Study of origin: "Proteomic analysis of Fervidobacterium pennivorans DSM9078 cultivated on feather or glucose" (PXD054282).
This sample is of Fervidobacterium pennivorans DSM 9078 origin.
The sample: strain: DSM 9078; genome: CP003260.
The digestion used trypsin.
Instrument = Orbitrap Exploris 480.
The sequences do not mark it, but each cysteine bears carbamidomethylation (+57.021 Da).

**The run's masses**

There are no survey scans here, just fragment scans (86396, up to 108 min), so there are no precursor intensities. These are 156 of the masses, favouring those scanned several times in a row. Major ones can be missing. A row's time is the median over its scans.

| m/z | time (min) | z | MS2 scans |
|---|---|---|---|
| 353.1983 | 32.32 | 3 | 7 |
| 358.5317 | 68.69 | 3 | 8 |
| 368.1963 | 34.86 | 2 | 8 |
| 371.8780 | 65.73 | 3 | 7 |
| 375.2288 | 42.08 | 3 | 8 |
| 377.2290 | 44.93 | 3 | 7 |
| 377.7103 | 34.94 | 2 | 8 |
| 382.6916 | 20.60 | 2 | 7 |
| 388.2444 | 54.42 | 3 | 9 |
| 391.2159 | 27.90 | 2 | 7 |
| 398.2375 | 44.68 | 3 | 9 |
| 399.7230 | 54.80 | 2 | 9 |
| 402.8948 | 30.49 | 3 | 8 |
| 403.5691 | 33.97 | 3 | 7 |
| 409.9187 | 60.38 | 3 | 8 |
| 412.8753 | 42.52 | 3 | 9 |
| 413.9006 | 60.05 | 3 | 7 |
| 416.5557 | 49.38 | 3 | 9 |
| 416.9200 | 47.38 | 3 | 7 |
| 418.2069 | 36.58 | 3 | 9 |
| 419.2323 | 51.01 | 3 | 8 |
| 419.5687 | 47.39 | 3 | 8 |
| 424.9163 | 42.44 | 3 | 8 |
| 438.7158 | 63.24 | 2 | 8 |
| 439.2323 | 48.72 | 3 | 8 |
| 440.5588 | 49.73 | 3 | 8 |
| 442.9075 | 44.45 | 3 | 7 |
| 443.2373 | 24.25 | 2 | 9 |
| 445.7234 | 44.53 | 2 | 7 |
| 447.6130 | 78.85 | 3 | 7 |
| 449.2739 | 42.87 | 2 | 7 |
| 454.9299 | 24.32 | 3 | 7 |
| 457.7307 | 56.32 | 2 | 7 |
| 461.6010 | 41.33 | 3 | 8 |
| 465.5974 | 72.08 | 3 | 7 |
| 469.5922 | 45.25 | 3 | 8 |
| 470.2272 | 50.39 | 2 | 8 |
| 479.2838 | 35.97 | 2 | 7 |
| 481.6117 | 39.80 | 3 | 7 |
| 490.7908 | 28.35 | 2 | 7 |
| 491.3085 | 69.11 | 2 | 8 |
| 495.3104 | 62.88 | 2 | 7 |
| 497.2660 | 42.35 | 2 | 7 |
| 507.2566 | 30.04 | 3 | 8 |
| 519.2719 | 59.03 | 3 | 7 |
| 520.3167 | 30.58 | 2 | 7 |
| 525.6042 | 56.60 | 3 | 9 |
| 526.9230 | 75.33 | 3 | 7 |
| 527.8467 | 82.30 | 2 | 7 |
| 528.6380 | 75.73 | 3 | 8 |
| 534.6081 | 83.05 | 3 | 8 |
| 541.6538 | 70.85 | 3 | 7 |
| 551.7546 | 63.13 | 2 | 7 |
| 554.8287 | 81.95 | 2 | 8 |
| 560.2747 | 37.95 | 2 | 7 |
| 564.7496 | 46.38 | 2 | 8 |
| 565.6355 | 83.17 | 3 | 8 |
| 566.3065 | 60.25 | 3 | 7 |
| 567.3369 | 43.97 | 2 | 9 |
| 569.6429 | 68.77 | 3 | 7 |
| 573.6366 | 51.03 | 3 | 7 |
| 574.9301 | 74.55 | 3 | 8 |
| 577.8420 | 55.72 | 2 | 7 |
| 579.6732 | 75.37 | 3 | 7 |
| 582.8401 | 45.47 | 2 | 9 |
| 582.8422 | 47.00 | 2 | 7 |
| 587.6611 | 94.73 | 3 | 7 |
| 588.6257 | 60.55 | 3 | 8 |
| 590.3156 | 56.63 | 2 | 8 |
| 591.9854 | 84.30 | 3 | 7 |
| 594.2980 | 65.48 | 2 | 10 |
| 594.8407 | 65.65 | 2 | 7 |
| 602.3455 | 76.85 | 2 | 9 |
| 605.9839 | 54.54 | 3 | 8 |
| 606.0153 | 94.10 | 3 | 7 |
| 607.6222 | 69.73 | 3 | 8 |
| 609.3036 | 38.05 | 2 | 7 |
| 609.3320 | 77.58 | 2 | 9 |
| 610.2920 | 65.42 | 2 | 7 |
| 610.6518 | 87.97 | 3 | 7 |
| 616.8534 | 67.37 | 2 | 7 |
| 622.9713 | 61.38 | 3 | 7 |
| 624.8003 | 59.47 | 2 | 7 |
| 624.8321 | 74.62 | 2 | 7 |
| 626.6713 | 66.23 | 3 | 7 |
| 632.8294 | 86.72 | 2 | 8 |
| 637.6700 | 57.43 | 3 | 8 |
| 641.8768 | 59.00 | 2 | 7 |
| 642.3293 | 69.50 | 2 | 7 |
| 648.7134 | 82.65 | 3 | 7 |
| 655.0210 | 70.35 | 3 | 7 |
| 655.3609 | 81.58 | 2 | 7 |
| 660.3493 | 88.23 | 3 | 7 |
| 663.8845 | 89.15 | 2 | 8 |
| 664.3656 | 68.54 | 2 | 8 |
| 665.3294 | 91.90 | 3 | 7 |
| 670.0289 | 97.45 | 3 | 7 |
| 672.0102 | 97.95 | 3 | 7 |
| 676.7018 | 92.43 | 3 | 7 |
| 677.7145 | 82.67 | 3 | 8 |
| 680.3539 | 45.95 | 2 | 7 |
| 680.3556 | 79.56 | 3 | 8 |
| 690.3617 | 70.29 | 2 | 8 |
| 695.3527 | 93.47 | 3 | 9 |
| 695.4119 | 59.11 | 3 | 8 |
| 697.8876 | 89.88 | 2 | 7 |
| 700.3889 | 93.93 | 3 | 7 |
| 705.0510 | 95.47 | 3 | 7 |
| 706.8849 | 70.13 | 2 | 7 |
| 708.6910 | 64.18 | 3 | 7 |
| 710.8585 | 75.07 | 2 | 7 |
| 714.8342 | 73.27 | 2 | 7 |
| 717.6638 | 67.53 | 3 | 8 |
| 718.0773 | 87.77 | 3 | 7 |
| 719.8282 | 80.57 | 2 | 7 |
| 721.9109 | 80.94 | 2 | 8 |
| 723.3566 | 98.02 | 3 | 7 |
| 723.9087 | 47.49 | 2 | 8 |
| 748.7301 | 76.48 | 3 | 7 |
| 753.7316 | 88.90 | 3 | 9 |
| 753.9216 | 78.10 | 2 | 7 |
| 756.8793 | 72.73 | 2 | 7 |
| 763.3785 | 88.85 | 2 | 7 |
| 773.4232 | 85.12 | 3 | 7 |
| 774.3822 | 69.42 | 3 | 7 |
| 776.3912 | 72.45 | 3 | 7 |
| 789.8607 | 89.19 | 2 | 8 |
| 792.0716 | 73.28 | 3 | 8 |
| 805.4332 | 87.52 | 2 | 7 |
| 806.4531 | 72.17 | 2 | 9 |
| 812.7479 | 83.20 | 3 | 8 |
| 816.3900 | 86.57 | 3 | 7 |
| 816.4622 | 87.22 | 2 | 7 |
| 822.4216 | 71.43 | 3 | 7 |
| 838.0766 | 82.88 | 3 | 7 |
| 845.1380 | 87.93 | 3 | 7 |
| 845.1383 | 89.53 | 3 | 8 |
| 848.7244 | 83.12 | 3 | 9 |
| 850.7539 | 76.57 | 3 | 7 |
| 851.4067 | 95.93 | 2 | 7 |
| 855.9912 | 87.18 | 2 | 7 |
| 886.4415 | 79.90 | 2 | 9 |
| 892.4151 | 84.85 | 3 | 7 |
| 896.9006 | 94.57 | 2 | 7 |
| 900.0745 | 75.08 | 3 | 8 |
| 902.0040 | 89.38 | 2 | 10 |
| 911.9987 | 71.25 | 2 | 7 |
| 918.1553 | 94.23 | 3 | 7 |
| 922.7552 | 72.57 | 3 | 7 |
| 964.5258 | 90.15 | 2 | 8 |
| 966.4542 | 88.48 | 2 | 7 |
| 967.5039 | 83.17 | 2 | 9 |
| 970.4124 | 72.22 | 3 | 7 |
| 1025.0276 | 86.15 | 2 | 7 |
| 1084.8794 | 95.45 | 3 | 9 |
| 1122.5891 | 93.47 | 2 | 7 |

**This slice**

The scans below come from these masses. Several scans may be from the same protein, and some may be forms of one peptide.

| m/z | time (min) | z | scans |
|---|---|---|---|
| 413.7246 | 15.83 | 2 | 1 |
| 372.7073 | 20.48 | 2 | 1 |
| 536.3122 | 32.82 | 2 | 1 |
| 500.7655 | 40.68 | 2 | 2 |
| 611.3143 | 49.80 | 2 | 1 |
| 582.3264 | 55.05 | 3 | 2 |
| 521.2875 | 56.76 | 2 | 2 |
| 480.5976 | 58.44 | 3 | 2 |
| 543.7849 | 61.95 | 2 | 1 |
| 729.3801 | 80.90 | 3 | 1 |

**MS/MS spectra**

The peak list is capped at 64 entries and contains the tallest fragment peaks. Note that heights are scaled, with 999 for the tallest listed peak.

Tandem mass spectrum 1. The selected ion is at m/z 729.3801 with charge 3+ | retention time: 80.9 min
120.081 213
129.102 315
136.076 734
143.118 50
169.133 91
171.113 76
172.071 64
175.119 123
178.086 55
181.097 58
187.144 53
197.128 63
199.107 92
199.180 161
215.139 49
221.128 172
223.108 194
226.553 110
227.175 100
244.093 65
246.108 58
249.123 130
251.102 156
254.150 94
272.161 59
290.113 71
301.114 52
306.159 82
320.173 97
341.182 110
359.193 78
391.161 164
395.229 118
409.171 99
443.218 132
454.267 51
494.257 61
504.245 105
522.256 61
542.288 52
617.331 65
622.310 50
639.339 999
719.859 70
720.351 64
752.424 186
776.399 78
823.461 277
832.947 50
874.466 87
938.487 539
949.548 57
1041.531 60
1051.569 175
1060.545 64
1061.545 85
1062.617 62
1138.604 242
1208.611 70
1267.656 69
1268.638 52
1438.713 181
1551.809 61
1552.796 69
Top hit: YSGTIILGNESIDALPVHMR
Confidence in the match: 99%
From: Amino acid/amide ABC transporter ATP-binding protein 2, HAAT family (Ferpe_0631, H9UB67)
Fragment annotation: y5 at 639.339 | Y immonium at 136.076 | y8 at 938.487 | y7 at 823.461 | y10 at 1138.604 | a2 at 223.108 | y6 at 752.424 | y13 at 1438.713 | y9 at 1051.569 | b4-H2O at 391.161 | internal-II-CO at 199.180 | b2 at 251.102 | y3 at 443.218 | y1 at 175.119 | b5-H2O at 504.245 | internal-II at 227.175 | b4 at 409.171 | y5++ at 320.173 | internal-GTI-H2O at 254.150 | internal-PV-CO at 169.133 | y2 at 306.159 | y14++ at 776.399 | internal-SGTI at 359.193 | internal-LG at 171.113 | b3-H2O at 290.113 | y13++ at 719.859 | y11 at 1267.656 | b6-H2O at 617.331 | internal-NE at 244.093 | internal-GN at 172.071 | internal-PV at 197.128 | b5 at 522.256 | a5 at 494.257 | internal-GTI at 272.161 | internal-SGT at 246.108 | internal-TI-CO at 187.144 | y4 at 542.288 | internal-GNE at 301.114 | y15++ at 832.947 | internal-LG-CO at 143.118 | y5-NH3 at 622.310 | internal-TI at 215.139

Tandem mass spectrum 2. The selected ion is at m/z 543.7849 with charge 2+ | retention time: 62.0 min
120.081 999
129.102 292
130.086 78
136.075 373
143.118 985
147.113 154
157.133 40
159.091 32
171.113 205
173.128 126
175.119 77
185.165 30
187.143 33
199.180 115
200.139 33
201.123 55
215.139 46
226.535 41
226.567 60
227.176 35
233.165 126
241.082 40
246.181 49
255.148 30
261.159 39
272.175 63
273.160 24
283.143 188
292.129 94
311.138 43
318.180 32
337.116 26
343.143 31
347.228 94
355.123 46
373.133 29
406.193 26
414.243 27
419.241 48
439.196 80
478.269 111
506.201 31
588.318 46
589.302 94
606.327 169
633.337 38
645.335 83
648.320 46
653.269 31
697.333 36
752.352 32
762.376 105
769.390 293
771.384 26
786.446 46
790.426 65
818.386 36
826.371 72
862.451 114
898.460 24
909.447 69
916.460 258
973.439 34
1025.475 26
Top hit: GIFYQMTVK
Confidence in the match: 99%
From: Amino acid/amide ABC transporter ATP-binding protein 2, HAAT family (Ferpe_0631, H9UB67)
Fragment annotation: F immonium at 120.081 | a2 at 143.118 | Y immonium at 136.075 | y6 at 769.390 | y1-H2O at 129.102 | y7 at 916.460 | b2 at 171.113 | internal-FY-CO at 283.143 | y5 at 606.327 | y1 at 147.113 | internal-IF-CO at 233.165 | internal-TV-CO at 173.128 | y4 at 478.269 | internal-YQ at 292.129 | y5-NH3 at 589.302 | y3 at 347.228 | internal-FYQ at 439.196 | y1-NH3 at 130.086 | internal-TV at 201.123 | y2 at 246.181 | y5-H2O at 588.318 | internal-FY at 311.138 | internal-IF at 261.159 | b3 at 318.180

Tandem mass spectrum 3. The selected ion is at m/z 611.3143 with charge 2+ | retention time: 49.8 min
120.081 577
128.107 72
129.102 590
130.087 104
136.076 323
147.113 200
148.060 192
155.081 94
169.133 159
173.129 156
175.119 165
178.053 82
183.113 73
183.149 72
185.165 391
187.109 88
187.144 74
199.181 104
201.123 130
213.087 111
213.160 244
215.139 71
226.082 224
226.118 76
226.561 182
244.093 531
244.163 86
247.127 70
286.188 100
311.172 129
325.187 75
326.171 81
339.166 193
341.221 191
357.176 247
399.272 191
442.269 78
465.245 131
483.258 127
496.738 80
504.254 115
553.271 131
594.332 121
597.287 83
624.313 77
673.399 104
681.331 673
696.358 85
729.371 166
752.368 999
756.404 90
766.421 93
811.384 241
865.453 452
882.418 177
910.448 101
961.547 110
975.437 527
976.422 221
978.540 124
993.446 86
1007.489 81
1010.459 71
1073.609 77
Top hit: ENLLAGAYTNR
Confidence in the match: 99%
From: Amino acid/amide ABC transporter ATP-binding protein 2, HAAT family (Ferpe_0631, H9UB67)
Fragment annotation: y7 at 752.368 | y6 at 681.331 | b2 at 244.093 | y8 at 865.453 | Y immonium at 136.076 | b3 at 357.176 | b2-H2O at 226.082 | b3-H2O at 339.166 | y1 at 175.119 | y4 at 553.271 | y9 at 978.540 | y5 at 624.313
Looks chimeric with: VLQADVSEFSK (2+), giving y1 at 147.113 | b2 at 213.160 | b3 at 341.221 | y5 at 597.287 | y6 at 696.358 | y7 at 811.384 | y8 at 882.418

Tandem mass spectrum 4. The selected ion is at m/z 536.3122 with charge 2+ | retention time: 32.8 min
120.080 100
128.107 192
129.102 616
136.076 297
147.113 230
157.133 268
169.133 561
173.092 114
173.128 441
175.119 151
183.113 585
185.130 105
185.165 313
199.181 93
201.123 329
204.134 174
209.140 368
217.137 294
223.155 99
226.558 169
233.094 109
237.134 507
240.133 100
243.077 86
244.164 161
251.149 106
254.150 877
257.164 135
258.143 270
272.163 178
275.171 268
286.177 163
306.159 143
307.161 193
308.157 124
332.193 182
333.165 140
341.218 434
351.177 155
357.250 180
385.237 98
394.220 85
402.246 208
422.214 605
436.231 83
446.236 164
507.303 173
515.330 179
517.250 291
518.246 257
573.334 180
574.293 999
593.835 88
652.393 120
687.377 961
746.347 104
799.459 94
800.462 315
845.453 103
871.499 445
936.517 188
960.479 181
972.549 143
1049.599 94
Top hit: VTAILGANGAGK
Confidence in the match: 99%
From: Amino acid/amide ABC transporter ATP-binding protein 2, HAAT family (Ferpe_0631, H9UB67)
Fragment annotation: y7 at 574.293 | y8 at 687.377 | b3-H2O at 254.150 | y1-H2O at 129.102 | b2-H2O at 183.113 | y10 at 871.499 | a2 at 173.128 | b2 at 201.123 | y9 at 800.462 | y3-NH3 at 258.143 | internal-AI-CO at 157.133 | y3 at 275.171 | y1 at 147.113 | y4 at 332.193 | b3 at 272.163 | y2 at 204.134 | y5 at 446.236 | internal-TAI at 286.177 | a3 at 244.164 | y11 at 972.549 | internal-TA at 173.092 | internal-AI at 185.130

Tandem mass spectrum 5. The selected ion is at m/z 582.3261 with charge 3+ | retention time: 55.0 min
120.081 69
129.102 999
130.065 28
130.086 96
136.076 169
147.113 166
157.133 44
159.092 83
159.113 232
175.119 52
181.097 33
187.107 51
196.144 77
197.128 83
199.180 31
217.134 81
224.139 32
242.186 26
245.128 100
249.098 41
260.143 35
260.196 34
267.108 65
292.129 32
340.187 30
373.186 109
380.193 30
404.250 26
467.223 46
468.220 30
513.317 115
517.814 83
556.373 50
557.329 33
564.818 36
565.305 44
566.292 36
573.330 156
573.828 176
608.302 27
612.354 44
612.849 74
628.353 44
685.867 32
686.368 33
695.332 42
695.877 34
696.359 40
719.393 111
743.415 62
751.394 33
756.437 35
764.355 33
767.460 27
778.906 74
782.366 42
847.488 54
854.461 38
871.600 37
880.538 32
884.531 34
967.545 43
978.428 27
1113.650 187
Top hit: MKPFQPTDAKDILIK
Confidence in the match: 90%
From: Amino acid/amide ABC transporter ATP-binding protein 2, HAAT family (Ferpe_0631, H9UB67)
Fragment annotation: y1-H2O at 129.102 | y10 at 1113.650 | y1 at 147.113 | y1-NH3 at 130.086 | y11-NH3++ at 612.849 | F immonium at 120.081 | y13++ at 743.415 | y11-H2O++ at 612.354 | b2 at 260.143 | y2 at 260.196 | y10++ at 557.329 | y2-H2O at 242.186

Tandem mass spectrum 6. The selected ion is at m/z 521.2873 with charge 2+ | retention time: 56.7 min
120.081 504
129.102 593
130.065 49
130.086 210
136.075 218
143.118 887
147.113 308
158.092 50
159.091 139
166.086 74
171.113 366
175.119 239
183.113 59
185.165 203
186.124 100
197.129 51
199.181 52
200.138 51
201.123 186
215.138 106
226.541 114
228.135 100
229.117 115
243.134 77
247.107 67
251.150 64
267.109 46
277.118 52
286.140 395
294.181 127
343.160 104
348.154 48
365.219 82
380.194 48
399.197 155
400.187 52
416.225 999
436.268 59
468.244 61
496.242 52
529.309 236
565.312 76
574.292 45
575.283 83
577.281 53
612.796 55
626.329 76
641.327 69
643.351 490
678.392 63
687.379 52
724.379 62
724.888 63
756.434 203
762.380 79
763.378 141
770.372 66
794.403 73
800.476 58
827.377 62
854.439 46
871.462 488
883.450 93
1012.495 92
Top hit: GIDLNIPSGR
Confidence in the match: 99%
From: Amino acid/amide ABC transporter ATP-binding protein 2, HAAT family (Ferpe_0631, H9UB67)
Fragment annotation: y4 at 416.225 | a2 at 143.118 | y6 at 643.351 | y8 at 871.462 | b3 at 286.140 | b2 at 171.113 | y1 at 175.119 | y5 at 529.309 | y7 at 756.434 | internal-ID-CO at 201.123 | y4-NH3 at 399.197 | internal-ID at 229.117 | internal-DLN at 343.160 | internal-LN at 228.135 | y6-NH3 at 626.329 | b5-NH3 at 496.242 | internal-LN-CO at 200.138 | y1-NH3 at 158.092 | y8-NH3 at 854.439

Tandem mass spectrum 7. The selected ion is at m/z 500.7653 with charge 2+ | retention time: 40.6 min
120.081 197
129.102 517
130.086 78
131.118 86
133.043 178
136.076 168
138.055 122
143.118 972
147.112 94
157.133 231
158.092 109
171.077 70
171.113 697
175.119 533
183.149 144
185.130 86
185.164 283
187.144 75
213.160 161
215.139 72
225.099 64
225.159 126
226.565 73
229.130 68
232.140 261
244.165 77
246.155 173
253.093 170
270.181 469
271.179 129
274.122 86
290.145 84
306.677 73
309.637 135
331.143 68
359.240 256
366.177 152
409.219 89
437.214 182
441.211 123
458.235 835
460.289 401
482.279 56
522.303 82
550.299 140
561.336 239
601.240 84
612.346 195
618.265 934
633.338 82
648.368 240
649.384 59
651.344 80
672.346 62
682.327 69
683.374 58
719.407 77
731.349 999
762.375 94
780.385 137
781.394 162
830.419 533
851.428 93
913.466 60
Top hit: GIVLCPEGR
Confidence in the match: 99%
From: Amino acid/amide ABC transporter ATP-binding protein 2, HAAT family (Ferpe_0631, H9UB67)
Fragment annotation: y6 at 731.349 | a2 at 143.118 | y5 at 618.265 | y4 at 458.235 | b2 at 171.113 | y1 at 175.119 | y7 at 830.419 | b3 at 270.181 | internal-IV-CO at 185.164 | y2 at 232.140 | C(cam) immonium at 133.043 | internal-IV at 213.160 | y6++ at 366.177 | y5++ at 309.637 | y4-NH3 at 441.211 | y1-NH3 at 158.092 | internal-LC at 274.122 | y5-NH3 at 601.240

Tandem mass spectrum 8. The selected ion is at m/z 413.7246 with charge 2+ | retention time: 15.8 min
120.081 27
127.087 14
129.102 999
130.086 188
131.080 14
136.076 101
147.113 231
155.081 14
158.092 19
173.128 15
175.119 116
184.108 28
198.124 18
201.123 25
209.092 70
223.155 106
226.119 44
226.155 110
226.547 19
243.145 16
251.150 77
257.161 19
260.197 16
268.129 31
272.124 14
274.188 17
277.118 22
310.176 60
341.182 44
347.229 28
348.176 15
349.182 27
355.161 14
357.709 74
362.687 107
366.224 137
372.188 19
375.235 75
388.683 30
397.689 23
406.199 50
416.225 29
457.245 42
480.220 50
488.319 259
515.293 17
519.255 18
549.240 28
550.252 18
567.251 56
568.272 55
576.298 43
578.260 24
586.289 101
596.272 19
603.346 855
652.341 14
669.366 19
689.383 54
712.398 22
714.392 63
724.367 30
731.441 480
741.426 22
Top hit: HINDSLK
Confidence in the match: 99%
From: Amino acid/amide ABC transporter ATP-binding protein 2, HAAT family (Ferpe_0631, H9UB67)
Fragment annotation: y1-H2O at 129.102 | y1 at 147.113 | y1-NH3 at 130.086 | a2 at 223.155 | b2 at 251.150 | b5 at 567.251 | y6 at 689.383 | b4 at 480.220 | y5 at 576.298 | y3 at 347.229 | b5-H2O at 549.240 | y2 at 260.197

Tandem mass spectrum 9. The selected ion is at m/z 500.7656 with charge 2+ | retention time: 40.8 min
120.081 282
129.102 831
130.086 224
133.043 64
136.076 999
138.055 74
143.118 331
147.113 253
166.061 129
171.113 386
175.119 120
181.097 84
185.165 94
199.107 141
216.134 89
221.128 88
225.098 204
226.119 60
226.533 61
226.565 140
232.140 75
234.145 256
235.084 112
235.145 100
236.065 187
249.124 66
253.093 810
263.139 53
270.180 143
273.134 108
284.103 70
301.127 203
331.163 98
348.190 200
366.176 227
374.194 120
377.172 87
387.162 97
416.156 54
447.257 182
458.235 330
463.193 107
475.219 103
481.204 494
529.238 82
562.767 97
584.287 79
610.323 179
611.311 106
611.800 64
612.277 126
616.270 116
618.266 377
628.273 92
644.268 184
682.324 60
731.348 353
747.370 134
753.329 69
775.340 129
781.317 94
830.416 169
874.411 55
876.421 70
The same precursor as scan 7 and at about the same time. Recurring here: that scan's b3, y1, y2, y4, y5, y6, y6++ and y7.
Top hit: GIVLCPEGR
Confidence in the match: 99%
From: Amino acid/amide ABC transporter ATP-binding protein 2, HAAT family (Ferpe_0631, H9UB67)
Fragment annotation: b2 at 171.113 | y5 at 618.266 | y6 at 731.348 | a2 at 143.118 | y4 at 458.235 | y6++ at 366.176 | y7 at 830.416 | b3 at 270.180 | y1 at 175.119 | y2 at 232.140 | C(cam) immonium at 133.043

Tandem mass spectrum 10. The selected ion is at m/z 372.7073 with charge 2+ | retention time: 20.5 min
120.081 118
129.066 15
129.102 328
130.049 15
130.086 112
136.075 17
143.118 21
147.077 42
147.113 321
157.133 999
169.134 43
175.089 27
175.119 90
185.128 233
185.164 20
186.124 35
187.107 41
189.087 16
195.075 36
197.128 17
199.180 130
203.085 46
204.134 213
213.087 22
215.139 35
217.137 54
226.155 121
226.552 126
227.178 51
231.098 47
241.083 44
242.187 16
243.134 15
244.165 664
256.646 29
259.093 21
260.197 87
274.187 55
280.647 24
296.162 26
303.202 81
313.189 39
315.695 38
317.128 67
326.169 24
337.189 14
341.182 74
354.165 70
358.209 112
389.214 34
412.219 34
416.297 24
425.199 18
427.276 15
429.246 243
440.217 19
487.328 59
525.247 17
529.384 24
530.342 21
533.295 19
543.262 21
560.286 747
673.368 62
Top hit: ALMANPK
Confidence in the match: 99%
From: Amino acid/amide ABC transporter ATP-binding protein 2, HAAT family (Ferpe_0631, H9UB67)
Fragment annotation: a2 at 157.133 | y5 at 560.286 | y2 at 244.165 | y1-H2O at 129.102 | y1 at 147.113 | y4 at 429.246 | b2 at 185.128 | y2-H2O at 226.155 | y1-NH3 at 130.086 | y3 at 358.209 | y3-NH3 at 341.182 | internal-MAN at 317.128 | y6 at 673.368 | internal-MA at 203.085 | y4-NH3 at 412.219 | internal-MA-CO at 175.089 | y5++ at 280.647 | y5-NH3 at 543.262 | y6++ at 337.189

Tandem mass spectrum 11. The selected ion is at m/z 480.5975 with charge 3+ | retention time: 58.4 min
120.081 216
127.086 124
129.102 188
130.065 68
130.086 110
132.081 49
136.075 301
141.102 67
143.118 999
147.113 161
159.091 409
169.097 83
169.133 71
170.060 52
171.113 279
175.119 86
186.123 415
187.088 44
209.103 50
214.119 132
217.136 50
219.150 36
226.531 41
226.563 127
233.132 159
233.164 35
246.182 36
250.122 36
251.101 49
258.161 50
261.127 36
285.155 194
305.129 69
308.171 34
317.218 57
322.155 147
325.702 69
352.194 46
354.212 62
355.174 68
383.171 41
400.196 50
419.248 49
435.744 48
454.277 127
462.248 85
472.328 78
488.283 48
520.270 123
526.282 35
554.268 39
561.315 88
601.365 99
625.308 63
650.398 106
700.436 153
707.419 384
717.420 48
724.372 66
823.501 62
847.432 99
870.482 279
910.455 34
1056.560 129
Top hit: GLNVWYGPVHAVK
Confidence in the match: 99%
From: Amino acid/amide ABC transporter ATP-binding protein 2, HAAT family (Ferpe_0631, H9UB67)
Fragment annotation: a2 at 143.118 | internal-NV-CO at 186.123 | W immonium at 159.091 | y7 at 707.419 | Y immonium at 136.075 | y8 at 870.482 | b2 at 171.113 | b3 at 285.155 | y1-H2O at 129.102 | y1 at 147.113 | internal-NV at 214.119 | y9 at 1056.560 | y4 at 454.277 | y9-NH3++ at 520.270 | y1-NH3 at 130.086 | y6 at 650.398 | y6++ at 325.702 | y7++ at 354.212 | y3 at 317.218 | internal-NVW at 400.196 | internal-HA at 209.103 | y8++ at 435.744 | y2 at 246.182 | internal-VHA at 308.171

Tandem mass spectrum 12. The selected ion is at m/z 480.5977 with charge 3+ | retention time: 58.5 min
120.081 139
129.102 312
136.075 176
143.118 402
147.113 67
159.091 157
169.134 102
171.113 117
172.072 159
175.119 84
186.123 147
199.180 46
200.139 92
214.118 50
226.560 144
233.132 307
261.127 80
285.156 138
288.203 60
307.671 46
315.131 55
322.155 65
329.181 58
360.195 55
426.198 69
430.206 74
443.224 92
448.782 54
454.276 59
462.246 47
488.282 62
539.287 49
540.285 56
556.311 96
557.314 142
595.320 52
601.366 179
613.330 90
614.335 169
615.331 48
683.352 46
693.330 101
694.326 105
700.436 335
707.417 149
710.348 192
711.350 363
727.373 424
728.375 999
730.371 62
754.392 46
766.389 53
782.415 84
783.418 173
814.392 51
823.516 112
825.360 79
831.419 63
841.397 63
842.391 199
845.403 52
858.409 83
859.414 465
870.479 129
The same precursor as scan 11 and at about the same time. Recurring here: scan 11's b2, b3, y1, y4, y7 and y8.
Top hit: GLNVWYGPVHAVK
Confidence in the match: 99%
From: Amino acid/amide ABC transporter ATP-binding protein 2, HAAT family (Ferpe_0631, H9UB67)
Fragment annotation: a2 at 143.118 | y1-H2O at 129.102 | Y immonium at 136.075 | W immonium at 159.091 | y7 at 707.417 | b3 at 285.156 | y8 at 870.479 | b2 at 171.113 | y1 at 147.113 | y4 at 454.276

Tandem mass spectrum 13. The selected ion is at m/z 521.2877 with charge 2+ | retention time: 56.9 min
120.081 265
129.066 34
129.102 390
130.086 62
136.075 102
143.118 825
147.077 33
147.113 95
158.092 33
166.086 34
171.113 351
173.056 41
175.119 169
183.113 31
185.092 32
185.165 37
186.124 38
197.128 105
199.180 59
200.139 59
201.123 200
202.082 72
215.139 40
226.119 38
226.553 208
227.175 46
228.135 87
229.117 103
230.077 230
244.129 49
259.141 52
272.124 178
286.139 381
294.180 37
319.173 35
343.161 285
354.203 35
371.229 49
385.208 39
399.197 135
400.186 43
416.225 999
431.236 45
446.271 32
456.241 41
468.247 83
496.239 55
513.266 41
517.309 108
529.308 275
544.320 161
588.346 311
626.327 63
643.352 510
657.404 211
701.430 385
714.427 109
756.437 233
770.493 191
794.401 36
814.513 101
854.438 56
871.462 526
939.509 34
The same precursor as scan 6 and at about the same time. Recurring here: scan 6's b2, b3, y1, y4, y5, y6, y7 and y8.
Top hit: GIDLNIPSGR
Confidence in the match: 99%
From: Amino acid/amide ABC transporter ATP-binding protein 2, HAAT family (Ferpe_0631, H9UB67)
Fragment annotation: y4 at 416.225 | a2 at 143.118 | y8 at 871.462 | y6 at 643.352 | b3 at 286.139 | b2 at 171.113 | internal-DLN at 343.161 | y5 at 529.308 | y7 at 756.437 | internal-ID-CO at 201.123 | y1 at 175.119 | y4-NH3 at 399.197 | internal-ID at 229.117 | internal-LN at 228.135 | y6-NH3 at 626.327 | internal-LN-CO at 200.139 | y8-NH3 at 854.438 | b5-NH3 at 496.239 | b5 at 513.266 | y3 at 319.173 | y1-NH3 at 158.092 | internal-PS at 185.092
Looks chimeric with: DGVIIINAAR (2+), giving b2 at 173.056 | b3 at 272.124 | b4 at 385.208 | y4 at 431.236 | y5 at 544.320 | y6 at 657.404 | y7 at 770.493

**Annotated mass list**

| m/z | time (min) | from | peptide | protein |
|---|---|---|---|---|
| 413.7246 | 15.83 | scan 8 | HINDSLK | Amino acid/amide ABC transporter ATP-binding protein 2, HAAT family (H9UB67) |
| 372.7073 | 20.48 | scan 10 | ALMANPK | Amino acid/amide ABC transporter ATP-binding protein 2, HAAT family (H9UB67) |
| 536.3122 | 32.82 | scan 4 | VTAILGANGAGK | Amino acid/amide ABC transporter ATP-binding protein 2, HAAT family (H9UB67) |
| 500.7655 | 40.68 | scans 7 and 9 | GIVLCPEGR | Amino acid/amide ABC transporter ATP-binding protein 2, HAAT family (H9UB67) |
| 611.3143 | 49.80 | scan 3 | ENLLAGAYTNR | Amino acid/amide ABC transporter ATP-binding protein 2, HAAT family (H9UB67) |
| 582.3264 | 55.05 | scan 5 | MKPFQPTDAKDILIK | Amino acid/amide ABC transporter ATP-binding protein 2, HAAT family (H9UB67) |
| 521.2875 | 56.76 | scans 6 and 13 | GIDLNIPSGR | Amino acid/amide ABC transporter ATP-binding protein 2, HAAT family (H9UB67) |
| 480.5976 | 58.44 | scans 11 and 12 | GLNVWYGPVHAVK | Amino acid/amide ABC transporter ATP-binding protein 2, HAAT family (H9UB67) |
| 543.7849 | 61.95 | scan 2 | GIFYQMTVK | Amino acid/amide ABC transporter ATP-binding protein 2, HAAT family (H9UB67) |
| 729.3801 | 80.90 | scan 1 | YSGTIILGNESIDALPVHMR | Amino acid/amide ABC transporter ATP-binding protein 2, HAAT family (H9UB67) |

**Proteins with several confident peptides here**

- Scans 1, 2, 3, 4, 5, 6, 7, 8, 9, 10, 11, 12 and 13: 10 peptides of Amino acid/amide ABC transporter ATP-binding protein 2, HAAT family (Ferpe_0631, H9UB67). These scans cover residues 2-51, 64-83, 87-115, 153-159 and 184-190 of its 243 residues.